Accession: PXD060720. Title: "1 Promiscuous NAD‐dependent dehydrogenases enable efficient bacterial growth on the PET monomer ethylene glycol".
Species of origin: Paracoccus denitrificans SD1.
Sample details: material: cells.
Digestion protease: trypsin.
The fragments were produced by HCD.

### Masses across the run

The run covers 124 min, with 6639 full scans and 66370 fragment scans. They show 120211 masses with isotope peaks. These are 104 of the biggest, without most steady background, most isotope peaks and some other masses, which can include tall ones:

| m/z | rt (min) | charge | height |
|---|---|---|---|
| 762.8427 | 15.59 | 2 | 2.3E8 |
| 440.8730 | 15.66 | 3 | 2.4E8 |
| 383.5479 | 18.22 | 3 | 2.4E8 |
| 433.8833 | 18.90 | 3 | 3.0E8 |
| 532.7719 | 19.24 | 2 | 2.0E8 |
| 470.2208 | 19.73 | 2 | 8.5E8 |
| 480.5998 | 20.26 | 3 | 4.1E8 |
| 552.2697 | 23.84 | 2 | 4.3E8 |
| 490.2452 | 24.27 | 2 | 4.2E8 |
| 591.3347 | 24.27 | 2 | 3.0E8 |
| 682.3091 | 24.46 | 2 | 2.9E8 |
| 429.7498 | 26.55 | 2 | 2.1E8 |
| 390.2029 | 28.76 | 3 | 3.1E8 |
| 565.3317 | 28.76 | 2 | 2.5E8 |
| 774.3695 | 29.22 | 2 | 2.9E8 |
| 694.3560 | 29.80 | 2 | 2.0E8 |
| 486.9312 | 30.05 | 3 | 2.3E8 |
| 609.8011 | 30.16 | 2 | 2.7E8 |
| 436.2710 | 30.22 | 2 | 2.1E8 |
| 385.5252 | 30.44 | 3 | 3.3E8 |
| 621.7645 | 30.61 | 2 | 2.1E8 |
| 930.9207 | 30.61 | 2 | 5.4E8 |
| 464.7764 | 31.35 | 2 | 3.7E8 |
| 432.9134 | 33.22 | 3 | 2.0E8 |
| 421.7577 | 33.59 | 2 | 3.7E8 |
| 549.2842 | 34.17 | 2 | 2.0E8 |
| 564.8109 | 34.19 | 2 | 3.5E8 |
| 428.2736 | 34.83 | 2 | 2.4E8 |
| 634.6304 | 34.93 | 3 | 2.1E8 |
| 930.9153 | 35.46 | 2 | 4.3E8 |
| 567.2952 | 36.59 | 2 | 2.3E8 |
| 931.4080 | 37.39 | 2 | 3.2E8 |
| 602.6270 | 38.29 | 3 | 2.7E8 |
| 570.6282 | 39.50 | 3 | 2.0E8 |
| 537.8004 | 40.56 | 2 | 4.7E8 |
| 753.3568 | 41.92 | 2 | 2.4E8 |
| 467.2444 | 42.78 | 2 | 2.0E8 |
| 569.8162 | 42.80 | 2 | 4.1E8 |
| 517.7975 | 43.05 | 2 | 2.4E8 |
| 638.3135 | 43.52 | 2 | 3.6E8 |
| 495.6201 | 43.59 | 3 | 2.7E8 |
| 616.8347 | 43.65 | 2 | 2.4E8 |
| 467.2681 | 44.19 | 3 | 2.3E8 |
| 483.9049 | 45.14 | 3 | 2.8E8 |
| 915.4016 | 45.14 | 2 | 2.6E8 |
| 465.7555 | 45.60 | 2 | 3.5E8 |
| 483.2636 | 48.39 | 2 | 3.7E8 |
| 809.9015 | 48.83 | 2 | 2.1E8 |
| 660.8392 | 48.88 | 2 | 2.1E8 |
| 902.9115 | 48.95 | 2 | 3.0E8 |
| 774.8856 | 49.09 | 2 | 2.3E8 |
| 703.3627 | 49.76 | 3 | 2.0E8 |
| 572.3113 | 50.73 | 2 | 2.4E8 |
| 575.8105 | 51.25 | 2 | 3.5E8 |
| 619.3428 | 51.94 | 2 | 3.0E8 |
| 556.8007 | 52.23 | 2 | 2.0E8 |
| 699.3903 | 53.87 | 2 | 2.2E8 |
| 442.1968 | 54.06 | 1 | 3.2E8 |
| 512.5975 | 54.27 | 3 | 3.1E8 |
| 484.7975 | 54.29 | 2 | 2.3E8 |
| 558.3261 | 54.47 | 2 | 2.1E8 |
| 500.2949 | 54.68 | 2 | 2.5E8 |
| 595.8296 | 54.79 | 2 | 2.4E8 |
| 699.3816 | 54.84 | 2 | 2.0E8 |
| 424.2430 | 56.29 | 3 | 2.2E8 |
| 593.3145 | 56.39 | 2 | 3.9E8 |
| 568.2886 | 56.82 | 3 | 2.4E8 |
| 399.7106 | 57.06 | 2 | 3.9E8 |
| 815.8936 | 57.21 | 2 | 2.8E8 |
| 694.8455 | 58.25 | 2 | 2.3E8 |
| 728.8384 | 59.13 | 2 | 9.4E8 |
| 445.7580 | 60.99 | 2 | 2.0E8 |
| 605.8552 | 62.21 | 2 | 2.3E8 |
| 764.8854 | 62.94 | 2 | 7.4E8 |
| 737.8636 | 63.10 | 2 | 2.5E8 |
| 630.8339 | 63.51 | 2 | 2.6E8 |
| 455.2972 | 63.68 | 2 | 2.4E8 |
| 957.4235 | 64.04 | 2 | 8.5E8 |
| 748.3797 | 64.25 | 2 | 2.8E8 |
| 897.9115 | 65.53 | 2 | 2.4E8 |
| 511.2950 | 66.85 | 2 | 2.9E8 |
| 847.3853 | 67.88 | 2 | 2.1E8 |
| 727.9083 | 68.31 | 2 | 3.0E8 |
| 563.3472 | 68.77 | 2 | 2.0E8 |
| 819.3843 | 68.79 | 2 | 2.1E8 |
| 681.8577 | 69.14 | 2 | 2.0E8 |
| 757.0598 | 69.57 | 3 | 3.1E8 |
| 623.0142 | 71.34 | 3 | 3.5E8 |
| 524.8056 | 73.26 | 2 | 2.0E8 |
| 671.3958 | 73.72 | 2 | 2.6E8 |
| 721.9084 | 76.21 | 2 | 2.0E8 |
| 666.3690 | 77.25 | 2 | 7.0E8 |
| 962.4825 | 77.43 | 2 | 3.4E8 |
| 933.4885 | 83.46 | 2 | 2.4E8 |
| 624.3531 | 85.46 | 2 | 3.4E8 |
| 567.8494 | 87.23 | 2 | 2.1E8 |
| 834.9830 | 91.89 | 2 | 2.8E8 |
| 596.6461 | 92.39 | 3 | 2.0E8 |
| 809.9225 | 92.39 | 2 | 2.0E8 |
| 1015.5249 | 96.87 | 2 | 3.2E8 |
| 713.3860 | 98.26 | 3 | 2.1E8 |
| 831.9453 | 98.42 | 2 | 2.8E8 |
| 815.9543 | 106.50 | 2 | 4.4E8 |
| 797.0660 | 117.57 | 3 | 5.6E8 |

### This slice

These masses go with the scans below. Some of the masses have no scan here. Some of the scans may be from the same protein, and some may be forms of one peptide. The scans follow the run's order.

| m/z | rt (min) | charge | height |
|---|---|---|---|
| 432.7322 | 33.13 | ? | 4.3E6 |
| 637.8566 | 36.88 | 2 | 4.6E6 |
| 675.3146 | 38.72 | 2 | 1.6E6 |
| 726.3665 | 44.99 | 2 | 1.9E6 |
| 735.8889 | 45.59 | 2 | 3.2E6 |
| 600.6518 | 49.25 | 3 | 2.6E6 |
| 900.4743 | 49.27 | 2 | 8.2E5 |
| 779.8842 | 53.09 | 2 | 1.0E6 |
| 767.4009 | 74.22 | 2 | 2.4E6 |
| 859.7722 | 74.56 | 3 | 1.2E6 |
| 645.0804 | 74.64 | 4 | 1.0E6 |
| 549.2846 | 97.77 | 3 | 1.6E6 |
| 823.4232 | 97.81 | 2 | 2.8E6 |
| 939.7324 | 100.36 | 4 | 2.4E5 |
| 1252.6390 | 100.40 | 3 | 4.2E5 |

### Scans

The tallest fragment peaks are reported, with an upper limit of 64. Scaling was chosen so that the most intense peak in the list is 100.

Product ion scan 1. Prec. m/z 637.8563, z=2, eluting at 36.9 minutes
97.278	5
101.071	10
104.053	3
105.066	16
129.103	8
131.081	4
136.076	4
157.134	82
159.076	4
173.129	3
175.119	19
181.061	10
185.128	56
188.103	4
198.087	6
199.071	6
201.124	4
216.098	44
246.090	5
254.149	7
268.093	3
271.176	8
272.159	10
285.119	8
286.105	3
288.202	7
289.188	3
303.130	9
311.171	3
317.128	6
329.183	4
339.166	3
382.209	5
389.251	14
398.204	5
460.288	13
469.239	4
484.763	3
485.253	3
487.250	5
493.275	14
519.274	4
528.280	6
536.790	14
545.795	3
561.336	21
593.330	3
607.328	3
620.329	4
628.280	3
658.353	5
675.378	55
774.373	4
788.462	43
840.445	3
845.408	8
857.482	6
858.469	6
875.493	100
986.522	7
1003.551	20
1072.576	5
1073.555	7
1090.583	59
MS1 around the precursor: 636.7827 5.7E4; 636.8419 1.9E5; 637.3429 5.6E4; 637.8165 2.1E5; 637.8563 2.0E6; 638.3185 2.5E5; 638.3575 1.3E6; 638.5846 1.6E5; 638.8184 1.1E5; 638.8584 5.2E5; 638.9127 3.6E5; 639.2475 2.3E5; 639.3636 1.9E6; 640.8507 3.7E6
Ions assigned: y1 = 175.12 | y2 = 288.20 | y3 = 389.25 | y4 = 460.29 | y5 = 561.34 | y6 = 675.38 | y7 = 788.46 | y8 = 875.49 | y9 = 1003.55 | y10 = 1090.58 | y10^2+ = 545.80 | b2 = 185.13 | b3 = 272.16 | b5 = 487.25 | y2-17 = 271.18 | y6-17 = 658.35 | y6-18^2+ = 329.18 | y8-18 = 857.48 | y8-17 = 858.47 | y9-17 = 986.52 | y9-18^2+ = 493.28 | y10-18 = 1072.58 | y10-17 = 1073.56 | y10-18^2+ = 536.79 | y11-18^2+ = 593.33 | b3-18 = 254.15 | b4-18 = 382.21 | b5-18 = 469.24 | a2 = 157.13 | internal LS-28 = 173.13 | internal SQ-28 = 188.10 | internal SQ-18 = 198.09 | internal LS = 201.12 | internal SQ = 216.10 | internal SQS-18 = 285.12 | internal SQS = 303.13 | Q immonium = 101.07
Peptide: ALSQSLNTATIR (confidence 99%)
From: peptidoglycan glycosyltransferase (Pden_2033, A1B3N1)

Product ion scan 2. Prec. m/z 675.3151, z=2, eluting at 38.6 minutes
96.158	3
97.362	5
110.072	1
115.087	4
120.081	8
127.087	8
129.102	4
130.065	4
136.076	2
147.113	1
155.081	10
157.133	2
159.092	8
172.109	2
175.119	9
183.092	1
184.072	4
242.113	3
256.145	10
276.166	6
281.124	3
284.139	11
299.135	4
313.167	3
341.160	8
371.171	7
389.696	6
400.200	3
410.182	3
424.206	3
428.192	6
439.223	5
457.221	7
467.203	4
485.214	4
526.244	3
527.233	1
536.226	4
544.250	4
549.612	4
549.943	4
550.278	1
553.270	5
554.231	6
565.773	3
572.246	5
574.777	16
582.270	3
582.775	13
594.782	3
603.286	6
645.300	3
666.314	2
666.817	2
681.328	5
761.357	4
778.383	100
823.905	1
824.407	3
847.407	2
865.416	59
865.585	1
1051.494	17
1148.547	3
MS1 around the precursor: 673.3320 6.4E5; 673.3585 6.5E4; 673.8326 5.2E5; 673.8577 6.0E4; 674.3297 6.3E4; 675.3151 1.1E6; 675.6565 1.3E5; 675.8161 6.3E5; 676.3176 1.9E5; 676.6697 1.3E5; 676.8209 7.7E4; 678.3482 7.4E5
Ions assigned: y1 = 175.12 | y2 = 276.17 | y4 = 553.27 | y5 = 681.33 | y6 = 778.38 | y6^2+ = 389.70 | y7 = 865.42 | y8 = 1051.49 | y9 = 1148.55 | y9^2+ = 574.78 | y10^2+ = 603.29 | b4 = 299.14 | b5 = 485.21 | b6 = 572.25 | y6-17 = 761.36 | y7-18 = 847.41 | y7-18^2+ = 424.21 | y9-18^2+ = 565.77 | y10-17^2+ = 594.78 | b3-18 = 184.07 | b4-18 = 281.12 | b5-18 = 467.20 | b6-18 = 554.23 | a5 = 457.22 | a6 = 544.25 | prec-18^2+ = 666.31 | internal GP-28 = 127.09 | internal GP = 155.08 | internal SGP = 242.11 | internal PW-28 = 256.15 | internal PW = 284.14 | internal GPW = 341.16 | internal PWS = 371.17 | internal SGPW = 428.19 | Y immonium = 136.08 | W immonium = 159.09 | prec-18^2+ isotope = 666.82
Peptide: GSGPWSPQNYTR (confidence 99%)
From: peptidoglycan glycosyltransferase (Pden_2033, A1B3N1)

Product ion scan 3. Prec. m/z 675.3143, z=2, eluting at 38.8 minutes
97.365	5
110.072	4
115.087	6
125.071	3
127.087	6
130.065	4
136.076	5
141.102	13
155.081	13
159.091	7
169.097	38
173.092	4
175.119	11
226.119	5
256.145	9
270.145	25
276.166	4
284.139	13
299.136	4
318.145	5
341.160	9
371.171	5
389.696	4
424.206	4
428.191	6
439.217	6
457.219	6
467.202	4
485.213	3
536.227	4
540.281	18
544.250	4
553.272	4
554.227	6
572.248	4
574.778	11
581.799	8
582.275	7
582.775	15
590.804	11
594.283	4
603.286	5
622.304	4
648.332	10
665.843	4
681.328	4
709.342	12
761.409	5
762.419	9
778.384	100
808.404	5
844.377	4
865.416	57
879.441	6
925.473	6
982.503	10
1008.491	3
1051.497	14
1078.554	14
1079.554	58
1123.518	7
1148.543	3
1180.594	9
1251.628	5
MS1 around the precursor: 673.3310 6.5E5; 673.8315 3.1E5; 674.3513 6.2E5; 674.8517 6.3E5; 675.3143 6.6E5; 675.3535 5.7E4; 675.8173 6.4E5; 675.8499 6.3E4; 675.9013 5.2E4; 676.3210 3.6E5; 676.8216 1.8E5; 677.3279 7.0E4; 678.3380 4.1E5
The same precursor as scan 2 and at about the same time. Recurring here: that scan's y5, y6, y6^2+, y7, y8, y9, y9^2+ and y10^2+.
Ions assigned: y1 = 175.12 | y2 = 276.17 | y4 = 553.27 | y5 = 681.33 | y6 = 778.38 | y6^2+ = 389.70 | y7 = 865.42 | y8 = 1051.50 | y9 = 1148.54 | y9^2+ = 574.78 | y10^2+ = 603.29 | b4 = 299.14 | b5 = 485.21 | b6 = 572.25 | y7-18^2+ = 424.21 | y10-18^2+ = 594.28 | b5-18 = 467.20 | a5 = 457.22 | a6 = 544.25 | internal GPW = 341.16 | internal PWS = 371.17 | internal SGPW = 428.19 | Y immonium = 136.08 | W immonium = 159.09
Peptide: GSGPWSPQNYTR (confidence 99%)
From: peptidoglycan glycosyltransferase (Pden_2033, A1B3N1)

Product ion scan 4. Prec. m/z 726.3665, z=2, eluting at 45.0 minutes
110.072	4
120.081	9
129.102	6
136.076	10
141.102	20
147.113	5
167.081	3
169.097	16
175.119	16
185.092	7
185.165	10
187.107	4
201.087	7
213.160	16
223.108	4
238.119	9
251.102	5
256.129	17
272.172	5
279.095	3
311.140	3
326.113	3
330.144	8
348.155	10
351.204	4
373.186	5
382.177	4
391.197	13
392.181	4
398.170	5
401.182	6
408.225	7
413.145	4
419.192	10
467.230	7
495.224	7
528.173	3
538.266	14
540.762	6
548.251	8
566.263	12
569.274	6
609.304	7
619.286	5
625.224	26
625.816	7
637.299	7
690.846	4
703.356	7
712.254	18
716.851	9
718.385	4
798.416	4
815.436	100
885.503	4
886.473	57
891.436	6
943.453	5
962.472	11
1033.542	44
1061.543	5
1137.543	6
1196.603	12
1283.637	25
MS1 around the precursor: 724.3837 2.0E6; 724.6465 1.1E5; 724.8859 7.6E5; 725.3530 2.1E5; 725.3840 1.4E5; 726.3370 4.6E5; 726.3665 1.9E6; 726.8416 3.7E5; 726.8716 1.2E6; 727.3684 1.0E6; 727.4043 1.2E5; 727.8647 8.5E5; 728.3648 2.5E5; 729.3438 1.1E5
Ions assigned: y1 = 175.12 | y6 = 718.39 | y7 = 815.44 | y7^2+ = 408.23 | y8 = 886.47 | y9 = 1033.54 | y10 = 1196.60 | y11 = 1283.64 | y12^2+ = 690.85 | b2 = 169.10 | b3 = 256.13 | b4 = 419.19 | b5 = 566.26 | b6 = 637.30 | y7-17 = 798.42 | b3-18 = 238.12 | b4-18 = 401.18 | b5-18 = 548.25 | b6-18 = 619.29 | a2 = 141.10 | a4 = 391.20 | a5 = 538.27 | a6 = 609.30 | internal PS-18 = 167.08 | internal PS = 185.09 | internal SY-28 = 223.11 | internal SY = 251.10 | internal YF = 311.14 | internal PSY-18 = 330.14 | internal PSY = 348.16 | internal YFA = 382.18 | internal SYF = 398.17 | internal PSYF = 495.22 | F immonium = 120.08 | Y immonium = 136.08
Peptide: APSYFAPTSNLQR (confidence 90%); or APSYFAPTSNIQR (confidence 5%)
From: peptidoglycan glycosyltransferase (Pden_2033, A1B3N1)

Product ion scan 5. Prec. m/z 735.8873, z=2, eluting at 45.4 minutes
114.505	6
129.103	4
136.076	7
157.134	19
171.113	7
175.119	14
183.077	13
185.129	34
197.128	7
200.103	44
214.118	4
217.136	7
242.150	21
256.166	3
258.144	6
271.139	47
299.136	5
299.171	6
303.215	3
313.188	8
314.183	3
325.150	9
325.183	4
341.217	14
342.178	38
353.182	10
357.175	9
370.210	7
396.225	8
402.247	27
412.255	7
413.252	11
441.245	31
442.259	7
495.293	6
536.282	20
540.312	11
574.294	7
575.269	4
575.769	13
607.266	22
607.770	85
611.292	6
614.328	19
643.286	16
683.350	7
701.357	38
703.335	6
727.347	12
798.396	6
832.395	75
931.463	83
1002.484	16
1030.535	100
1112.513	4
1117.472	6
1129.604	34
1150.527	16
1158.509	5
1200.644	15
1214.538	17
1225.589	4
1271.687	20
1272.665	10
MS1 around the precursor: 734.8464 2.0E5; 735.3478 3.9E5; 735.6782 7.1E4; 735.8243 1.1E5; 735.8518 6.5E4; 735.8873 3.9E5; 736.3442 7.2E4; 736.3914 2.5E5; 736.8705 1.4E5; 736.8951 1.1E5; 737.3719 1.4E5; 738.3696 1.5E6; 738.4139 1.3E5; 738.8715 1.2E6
Ions assigned: y1 = 175.12 | y4 = 402.25 | y6 = 614.33 | y7 = 701.36 | y8 = 832.40 | y9 = 931.46 | y10 = 1030.54 | y11 = 1129.60 | y12 = 1200.64 | y13 = 1271.69 | b2 = 200.10 | b3 = 271.14 | b4 = 342.18 | b5 = 441.25 | b6 = 540.31 | y7-18 = 683.35 | b2-17 = 183.08 | b4-17 = 325.15 | a4 = 314.18 | a5 = 413.25 | internal AV = 171.11 | internal AAV = 242.15 | internal AAVV = 341.22 | internal QAAV = 370.21
Peptide: AQAAVVVMSPDGAVR (confidence 99%)
From: peptidoglycan glycosyltransferase (Pden_2033, A1B3N1)

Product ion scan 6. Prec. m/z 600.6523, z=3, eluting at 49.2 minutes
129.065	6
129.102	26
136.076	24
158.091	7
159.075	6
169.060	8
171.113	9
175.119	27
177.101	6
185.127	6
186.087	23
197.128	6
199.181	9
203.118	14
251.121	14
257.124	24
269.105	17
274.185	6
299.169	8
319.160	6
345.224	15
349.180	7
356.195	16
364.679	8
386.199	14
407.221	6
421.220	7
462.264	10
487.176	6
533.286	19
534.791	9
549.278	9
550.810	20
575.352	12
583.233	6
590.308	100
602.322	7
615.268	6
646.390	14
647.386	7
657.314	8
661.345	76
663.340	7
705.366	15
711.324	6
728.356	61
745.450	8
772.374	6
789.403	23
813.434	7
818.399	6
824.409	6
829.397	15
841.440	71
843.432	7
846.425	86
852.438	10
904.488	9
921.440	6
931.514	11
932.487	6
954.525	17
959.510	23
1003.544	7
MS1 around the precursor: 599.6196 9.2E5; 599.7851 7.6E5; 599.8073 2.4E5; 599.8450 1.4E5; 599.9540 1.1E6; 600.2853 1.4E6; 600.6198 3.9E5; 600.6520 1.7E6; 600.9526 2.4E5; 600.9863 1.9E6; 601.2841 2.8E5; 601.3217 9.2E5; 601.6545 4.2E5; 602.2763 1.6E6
Ions assigned: y1 = 175.12 | y3 = 345.22 | y5 = 533.29 | y6 = 590.31 | y7 = 661.35 | y8 = 789.40 | y9 = 846.43 | y10 = 959.51 | b6 = 657.31 | b7 = 728.36 | b7^2+ = 364.68 | b8 = 841.44 | b8^2+ = 421.22 | b9 = 954.53 | y1-17 = 158.09 | y8-17 = 772.37 | y9-17 = 829.40 | b7-17 = 711.32 | b8-17 = 824.41 | internal AG = 129.07 | internal IG = 171.11 | internal AL = 185.13 | internal GQ = 186.09 | internal GQA = 257.12 | internal IGQ = 299.17
Peptide: IKGDDQALIGQAGGMGLR (confidence 98%)
From: peptidoglycan glycosyltransferase (Pden_2033, A1B3N1)

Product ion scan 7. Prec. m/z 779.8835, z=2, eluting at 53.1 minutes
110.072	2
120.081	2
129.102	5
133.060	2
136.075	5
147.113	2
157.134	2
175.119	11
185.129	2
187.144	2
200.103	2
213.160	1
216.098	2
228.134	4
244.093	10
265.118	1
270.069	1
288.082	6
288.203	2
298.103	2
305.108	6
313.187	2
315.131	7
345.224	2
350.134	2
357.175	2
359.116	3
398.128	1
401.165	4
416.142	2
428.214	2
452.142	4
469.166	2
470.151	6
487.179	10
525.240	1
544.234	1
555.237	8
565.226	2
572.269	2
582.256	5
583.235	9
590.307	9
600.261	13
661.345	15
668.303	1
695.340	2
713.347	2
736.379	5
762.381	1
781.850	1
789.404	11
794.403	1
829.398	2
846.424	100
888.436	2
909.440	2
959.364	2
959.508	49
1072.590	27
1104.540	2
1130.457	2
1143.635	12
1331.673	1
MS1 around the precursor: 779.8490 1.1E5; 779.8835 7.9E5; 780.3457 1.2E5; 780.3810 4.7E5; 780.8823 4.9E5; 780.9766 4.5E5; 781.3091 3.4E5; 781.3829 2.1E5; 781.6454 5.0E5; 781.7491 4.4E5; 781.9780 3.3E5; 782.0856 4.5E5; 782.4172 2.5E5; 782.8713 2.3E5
Against scan 6, the neutral mass is about 241.18 Da lighter. Recurring here: that scan's y1, y3, y6, y7, y8, y9 and y10. Moved by the same mass: scan 6's b6 to 416.14 (b4 here), b7 to 487.18 (b5 here), b8 to 600.26 (b6 here), b9 to 713.35 (b7 here).
Ions assigned: y1 = 175.12 | y2 = 288.20 | y3 = 345.22 | y6 = 590.31 | y7 = 661.35 | y8 = 789.40 | y9 = 846.42 | y10 = 959.51 | y11 = 1072.59 | y12 = 1143.64 | b3 = 288.08 | b4 = 416.14 | b5 = 487.18 | b6 = 600.26 | b7 = 713.35 | y9-17 = 829.40 | b3-18 = 270.07 | b4-18 = 398.13 | b5-18 = 469.17 | b5-17 = 470.15 | b6-18 = 582.26 | b6-17 = 583.24 | b7-18 = 695.34 | a6 = 572.27 | internal AL-28 = 157.13 | internal AL = 185.13 | internal QA = 200.10 | internal DQ-28 = 216.10 | internal DQ = 244.09 | internal QAL = 313.19 | internal DQA = 315.13 | internal DQAL = 428.21
Peptide: GDDQALIGQAGGMGLR (confidence 99%)
From: peptidoglycan glycosyltransferase (Pden_2033, A1B3N1)

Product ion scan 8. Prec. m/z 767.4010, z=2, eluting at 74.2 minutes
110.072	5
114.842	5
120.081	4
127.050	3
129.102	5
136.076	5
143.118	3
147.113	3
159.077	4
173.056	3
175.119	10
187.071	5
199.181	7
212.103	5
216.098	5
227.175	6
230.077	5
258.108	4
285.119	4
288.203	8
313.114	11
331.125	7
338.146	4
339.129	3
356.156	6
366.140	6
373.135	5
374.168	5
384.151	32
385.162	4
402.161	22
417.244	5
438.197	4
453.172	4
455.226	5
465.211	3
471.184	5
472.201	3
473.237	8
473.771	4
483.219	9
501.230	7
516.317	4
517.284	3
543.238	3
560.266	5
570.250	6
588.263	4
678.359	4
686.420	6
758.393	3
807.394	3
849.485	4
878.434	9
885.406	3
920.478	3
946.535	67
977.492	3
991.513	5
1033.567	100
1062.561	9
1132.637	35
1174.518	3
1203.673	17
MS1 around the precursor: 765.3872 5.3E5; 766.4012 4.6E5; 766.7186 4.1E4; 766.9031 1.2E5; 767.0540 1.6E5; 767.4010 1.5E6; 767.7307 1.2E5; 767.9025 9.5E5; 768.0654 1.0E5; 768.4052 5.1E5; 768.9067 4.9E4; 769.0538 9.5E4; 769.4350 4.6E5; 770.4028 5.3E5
Ions assigned: y1 = 175.12 | y2 = 288.20 | y3 = 417.24 | y4 = 516.32 | y6 = 686.42 | y7 = 849.49 | y8 = 946.54 | y8^2+ = 473.77 | y9 = 1033.57 | y9^2+ = 517.28 | y10 = 1132.64 | y11 = 1203.67 | b2 = 173.06 | b3 = 230.08 | b4 = 331.13 | b5 = 402.16 | b6 = 501.23 | b7 = 588.26 | b4-18 = 313.11 | b5-18 = 384.15 | b6-18 = 483.22 | b7-18 = 570.25 | a5 = 374.17 | a6 = 473.24 | a7 = 560.27 | prec-18^2+ = 758.39 | internal GT = 159.08 | internal GGT = 216.10 | Y immonium = 136.08
Peptide: N[Deamidated]GGTAVSPYGLVELR (confidence 99%)
From: peptidoglycan glycosyltransferase (Pden_2033, A1B3N1)

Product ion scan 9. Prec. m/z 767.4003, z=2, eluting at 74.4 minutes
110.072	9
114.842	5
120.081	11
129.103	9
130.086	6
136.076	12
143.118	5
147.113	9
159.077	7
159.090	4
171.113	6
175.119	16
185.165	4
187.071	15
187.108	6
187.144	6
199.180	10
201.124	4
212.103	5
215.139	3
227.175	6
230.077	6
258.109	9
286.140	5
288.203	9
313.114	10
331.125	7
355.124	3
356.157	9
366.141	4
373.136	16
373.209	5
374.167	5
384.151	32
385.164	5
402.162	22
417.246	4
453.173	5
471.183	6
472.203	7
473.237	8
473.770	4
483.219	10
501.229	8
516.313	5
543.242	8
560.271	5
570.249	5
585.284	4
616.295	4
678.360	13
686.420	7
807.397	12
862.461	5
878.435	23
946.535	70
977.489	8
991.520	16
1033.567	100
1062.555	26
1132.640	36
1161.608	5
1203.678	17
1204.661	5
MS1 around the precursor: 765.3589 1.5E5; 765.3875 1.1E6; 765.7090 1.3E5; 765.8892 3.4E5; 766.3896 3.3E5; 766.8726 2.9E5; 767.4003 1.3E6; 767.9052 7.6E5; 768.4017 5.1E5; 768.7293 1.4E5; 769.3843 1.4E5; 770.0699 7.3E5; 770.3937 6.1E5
Same precursor as scan 8 and at about the same time. Shared peaks include that scan's y3, y4, y6, y8, y8^2+, y9, y10 and y11.
Ions assigned: y1 = 175.12 | y2 = 288.20 | y3 = 417.25 | y4 = 516.31 | y6 = 686.42 | y8 = 946.54 | y8^2+ = 473.77 | y9 = 1033.57 | y10 = 1132.64 | y11 = 1203.68 | b3 = 230.08 | b4 = 331.13 | b5 = 402.16 | b6 = 501.23 | b4-18 = 313.11 | b5-18 = 384.15 | b6-18 = 483.22 | b7-18 = 570.25 | a5 = 374.17 | a6 = 473.24 | internal AV-28 = 143.12 | internal GT = 159.08 | internal AV = 171.11 | internal VS = 187.11 | Y immonium = 136.08
Peptide: N[Deamidated]GGTAVSPYGLVELR (confidence 98%)
From: peptidoglycan glycosyltransferase (Pden_2033, A1B3N1)

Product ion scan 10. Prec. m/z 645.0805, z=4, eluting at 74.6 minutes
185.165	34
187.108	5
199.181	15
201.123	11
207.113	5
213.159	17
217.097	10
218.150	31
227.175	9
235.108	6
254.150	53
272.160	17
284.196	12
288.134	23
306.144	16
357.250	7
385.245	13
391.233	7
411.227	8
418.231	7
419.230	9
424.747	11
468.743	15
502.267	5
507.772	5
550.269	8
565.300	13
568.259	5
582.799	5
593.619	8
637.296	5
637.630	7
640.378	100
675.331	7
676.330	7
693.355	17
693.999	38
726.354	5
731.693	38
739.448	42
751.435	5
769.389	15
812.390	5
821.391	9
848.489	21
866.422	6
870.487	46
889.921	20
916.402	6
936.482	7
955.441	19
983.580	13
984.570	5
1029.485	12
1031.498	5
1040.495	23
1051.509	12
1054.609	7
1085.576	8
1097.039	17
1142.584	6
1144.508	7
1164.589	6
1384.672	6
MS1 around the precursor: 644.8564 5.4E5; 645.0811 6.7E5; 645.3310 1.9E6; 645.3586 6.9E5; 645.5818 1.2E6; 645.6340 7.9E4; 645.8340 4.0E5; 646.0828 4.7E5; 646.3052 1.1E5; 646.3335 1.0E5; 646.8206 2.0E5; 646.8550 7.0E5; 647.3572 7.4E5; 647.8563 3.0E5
Ions assigned: y2 = 218.15 | y4 = 418.23 | y5 = 565.30 | y6 = 693.36 | y7^2+ = 411.23 | y8 = 936.48 | y8^2+ = 468.74 | y9 = 1051.51 | y10 = 1164.59 | y10^2+ = 582.80 | y12 = 1384.67 | y14^2+ = 821.39 | y15^2+ = 889.92 | y15^3+ = 593.62 | y16^2+ = 955.44 | y16^3+ = 637.30 | y18^2+ = 1040.50 | y18^3+ = 694.00 | y19^2+ = 1097.04 | y19^3+ = 731.69 | y20^3+ = 769.39 | b3 = 272.16 | b4 = 385.25 | y2-17 = 201.12 | y6-17 = 676.33 | y14-18^2+ = 812.39 | y18-18^2+ = 1031.50 | b3-18 = 254.15 | a4 = 357.25 | internal VI-28 = 185.17 | internal IL-28 = 199.18 | internal VI = 213.16 | internal IL = 227.18 | internal ILG = 284.20 | y16^3+ isotope = 637.63
Peptide: ATVILGLMHEQGYLDDKQFAEAK (confidence 99%)
From: peptidoglycan glycosyltransferase (Pden_2033, A1B3N1)
Likely interfering peptide: FSALMVPTGPLR [z=2] - b2 = 235.11 | b3 = 306.14 | b4 = 419.23 | b5 = 550.27 | y6 = 640.38 | y7 = 739.45 | y8 = 870.49 | y10 = 1054.61

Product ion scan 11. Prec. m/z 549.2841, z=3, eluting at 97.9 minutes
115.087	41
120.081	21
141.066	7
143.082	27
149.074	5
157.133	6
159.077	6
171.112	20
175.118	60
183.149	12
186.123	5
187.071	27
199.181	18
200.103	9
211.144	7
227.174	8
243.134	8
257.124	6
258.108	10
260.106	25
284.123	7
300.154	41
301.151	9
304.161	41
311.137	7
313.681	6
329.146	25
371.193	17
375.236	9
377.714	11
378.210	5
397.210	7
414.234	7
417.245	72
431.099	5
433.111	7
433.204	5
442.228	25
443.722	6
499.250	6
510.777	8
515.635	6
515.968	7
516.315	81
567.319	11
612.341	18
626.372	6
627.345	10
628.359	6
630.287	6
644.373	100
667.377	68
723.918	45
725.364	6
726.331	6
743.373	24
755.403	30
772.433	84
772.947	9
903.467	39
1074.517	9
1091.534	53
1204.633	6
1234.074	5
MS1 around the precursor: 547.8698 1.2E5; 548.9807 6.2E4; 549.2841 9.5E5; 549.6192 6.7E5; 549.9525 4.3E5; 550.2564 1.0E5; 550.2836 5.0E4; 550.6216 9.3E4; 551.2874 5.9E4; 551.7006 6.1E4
Ions assigned: y1 = 175.12 | y2 = 304.16 | y3 = 417.25 | y4 = 516.32 | y5 = 644.37 | y6 = 772.43 | y7 = 903.47 | y9 = 1091.53 | y10 = 1204.63 | b2 = 143.08 | b3 = 200.10 | b4 = 329.15 | b5 = 442.23 | b7 = 612.34 | b8 = 743.37 | y5-18 = 626.37 | y5-17 = 627.35 | y5-18^2+ = 313.68 | y6-17 = 755.40 | y6-18^2+ = 377.71 | y6-17^2+ = 378.21 | y7-17^2+ = 443.72 | y9-17 = 1074.52 | b4-18 = 311.14 | b8-18 = 725.36 | a2 = 115.09 | a4 = 301.15 | a5 = 414.23 | internal GE-28 = 159.08 | internal IG = 171.11 | internal GE = 187.07 | internal LI-28 = 199.18 | internal LI = 227.17 | internal EL = 243.13 | internal QQ = 257.12 | internal AGE = 258.11 | internal MQ = 260.11 | internal GEL = 300.15 | internal AGEL = 371.19
Peptide: AAGELIGMMQQVIER (confidence 99%)
From: peptidoglycan glycosyltransferase (Pden_2033, A1B3N1)

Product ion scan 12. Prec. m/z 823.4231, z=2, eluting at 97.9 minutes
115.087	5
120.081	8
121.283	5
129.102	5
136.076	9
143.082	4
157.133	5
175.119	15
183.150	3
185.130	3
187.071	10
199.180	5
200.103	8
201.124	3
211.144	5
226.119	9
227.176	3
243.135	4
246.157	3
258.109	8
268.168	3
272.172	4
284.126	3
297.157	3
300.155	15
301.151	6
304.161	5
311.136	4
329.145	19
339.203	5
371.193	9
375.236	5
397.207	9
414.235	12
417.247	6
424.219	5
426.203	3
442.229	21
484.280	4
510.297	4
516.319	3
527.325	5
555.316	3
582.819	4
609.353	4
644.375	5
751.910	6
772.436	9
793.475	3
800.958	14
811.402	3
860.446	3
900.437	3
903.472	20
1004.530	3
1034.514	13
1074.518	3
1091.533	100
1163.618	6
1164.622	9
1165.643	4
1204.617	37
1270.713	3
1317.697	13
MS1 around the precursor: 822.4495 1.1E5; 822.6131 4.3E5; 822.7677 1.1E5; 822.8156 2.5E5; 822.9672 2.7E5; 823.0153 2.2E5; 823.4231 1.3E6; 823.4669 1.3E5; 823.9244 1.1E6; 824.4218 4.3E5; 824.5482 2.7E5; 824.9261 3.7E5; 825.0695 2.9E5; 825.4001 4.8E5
The same neutral mass as scan 11, in a different charge state and at about the same time. Recurring here: scan 11's y2, y3, y4, y5, y6, y7, y9 and y10.
Ions assigned: y1 = 175.12 | y2 = 304.16 | y3 = 417.25 | y4 = 516.32 | y5 = 644.38 | y6 = 772.44 | y7 = 903.47 | y8 = 1034.51 | y9 = 1091.53 | y10 = 1204.62 | y11 = 1317.70 | b2 = 143.08 | b3 = 200.10 | b4 = 329.15 | b5 = 442.23 | b6 = 555.32 | y9-17 = 1074.52 | b4-18 = 311.14 | b5-18 = 424.22 | a2 = 115.09 | a4 = 301.15 | a5 = 414.24 | internal GE = 187.07 | internal LI-28 = 199.18 | internal LI = 227.18 | internal EL = 243.14 | internal AGE = 258.11 | internal GEL = 300.16 | internal AGEL = 371.19
Peptide: AAGELIGMMQQVIER (confidence 99%)
From: peptidoglycan glycosyltransferase (Pden_2033, A1B3N1)

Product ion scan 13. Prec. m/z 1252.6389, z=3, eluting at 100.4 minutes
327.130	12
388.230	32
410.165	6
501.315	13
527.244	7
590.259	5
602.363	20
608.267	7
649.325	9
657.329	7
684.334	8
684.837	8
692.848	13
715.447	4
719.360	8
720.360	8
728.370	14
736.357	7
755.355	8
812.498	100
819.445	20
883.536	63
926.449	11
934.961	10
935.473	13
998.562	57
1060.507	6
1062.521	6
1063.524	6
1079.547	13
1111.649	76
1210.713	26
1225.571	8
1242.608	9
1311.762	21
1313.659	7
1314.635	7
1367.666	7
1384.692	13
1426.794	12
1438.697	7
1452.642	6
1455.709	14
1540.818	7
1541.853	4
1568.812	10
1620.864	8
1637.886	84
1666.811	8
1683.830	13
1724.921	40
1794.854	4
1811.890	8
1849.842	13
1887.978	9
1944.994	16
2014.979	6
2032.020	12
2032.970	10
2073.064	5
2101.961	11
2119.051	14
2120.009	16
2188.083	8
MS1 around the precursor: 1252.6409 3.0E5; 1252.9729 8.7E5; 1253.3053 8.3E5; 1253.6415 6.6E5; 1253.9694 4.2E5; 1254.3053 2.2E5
Ions assigned: y3 = 388.23 | y4 = 501.32 | y5 = 602.36 | y6 = 715.45 | y7 = 812.50 | y8 = 883.54 | y9 = 998.56 | y10 = 1111.65 | y11 = 1210.71 | y12 = 1311.76 | y13 = 1426.79 | y14 = 1540.82 | y15 = 1637.89 | y15^2+ = 819.45 | y16 = 1724.92 | y17 = 1887.98 | y18 = 1944.99 | y19 = 2073.06 | y20 = 2188.08 | b6 = 608.27 | b7 = 736.36 | b10 = 1079.55 | b11 = 1242.61 | b12 = 1313.66 | b12^2+ = 657.33 | b13 = 1384.69 | b13^2+ = 692.85 | b14 = 1455.71 | b14^2+ = 728.37 | b15 = 1568.81 | b16 = 1683.83 | b17 = 1811.89 | b18^2+ = 934.96 | y15-17 = 1620.86 | b6-18 = 590.26 | b10-17 = 1062.52 | b11-17 = 1225.57 | b13-17 = 1367.67 | b13-17^2+ = 684.33 | b14-17 = 1438.70 | b14-18^2+ = 719.36 | b16-17 = 1666.81 | b17-17 = 1794.85 | b18-17^2+ = 926.45 | b19-17 = 2014.98 | b20-17 = 2101.96 | internal PND = 327.13 | internal PNDTV = 527.24 | b13-17^2+ isotope = 684.84 | b10-17 isotope = 1063.52
Peptide: QTGSSFKPFVYAAALDQGYSPNDTVLDAPLTINVR (confidence 99%)
From: peptidoglycan glycosyltransferase (Pden_2033, A1B3N1)

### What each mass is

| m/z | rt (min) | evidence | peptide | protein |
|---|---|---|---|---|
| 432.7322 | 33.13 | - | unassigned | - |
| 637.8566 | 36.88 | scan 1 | ALSQSLNTATIR | peptidoglycan glycosyltransferase (A1B3N1) |
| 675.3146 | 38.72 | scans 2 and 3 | GSGPWSPQNYTR | peptidoglycan glycosyltransferase (A1B3N1) |
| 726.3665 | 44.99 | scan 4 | APSYFAPTSNLQR | peptidoglycan glycosyltransferase (A1B3N1) |
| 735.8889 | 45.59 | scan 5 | AQAAVVVMSPDGAVR | peptidoglycan glycosyltransferase (A1B3N1) |
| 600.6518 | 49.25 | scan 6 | IKGDDQALIGQAGGMGLR | peptidoglycan glycosyltransferase (A1B3N1) |
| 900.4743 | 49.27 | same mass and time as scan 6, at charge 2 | IKGDDQALIGQAGGMGLR | peptidoglycan glycosyltransferase (A1B3N1) |
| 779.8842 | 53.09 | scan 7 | GDDQALIGQAGGMGLR | peptidoglycan glycosyltransferase (A1B3N1) |
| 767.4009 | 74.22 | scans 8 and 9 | N[Deamidated]GGTAVSPYGLVELR | peptidoglycan glycosyltransferase (A1B3N1) |
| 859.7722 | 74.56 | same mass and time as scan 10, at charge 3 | ATVILGLMHEQGYLDDKQFAEAK | peptidoglycan glycosyltransferase (A1B3N1) |
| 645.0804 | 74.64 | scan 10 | ATVILGLMHEQGYLDDKQFAEAK | peptidoglycan glycosyltransferase (A1B3N1) |
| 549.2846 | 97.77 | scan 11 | AAGELIGMMQQVIER | peptidoglycan glycosyltransferase (A1B3N1) |
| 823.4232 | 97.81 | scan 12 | AAGELIGMMQQVIER | peptidoglycan glycosyltransferase (A1B3N1) |
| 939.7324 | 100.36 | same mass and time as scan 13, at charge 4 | QTGSSFKPFVYAAALDQGYSPNDTVLDAPLTINVR | peptidoglycan glycosyltransferase (A1B3N1) |
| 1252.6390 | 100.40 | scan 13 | QTGSSFKPFVYAAALDQGYSPNDTVLDAPLTINVR | peptidoglycan glycosyltransferase (A1B3N1) |

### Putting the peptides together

- Scans 1, 2, 3, 4, 5, 6, 7, 8, 9, 10, 11, 12 and 13: 10 peptides of peptidoglycan glycosyltransferase (Pden_2033, A1B3N1). These scans cover residues 278-290, 295-317, 387-401, 424-470, 481-492, 542-574 and 580-594 of its 776 residues.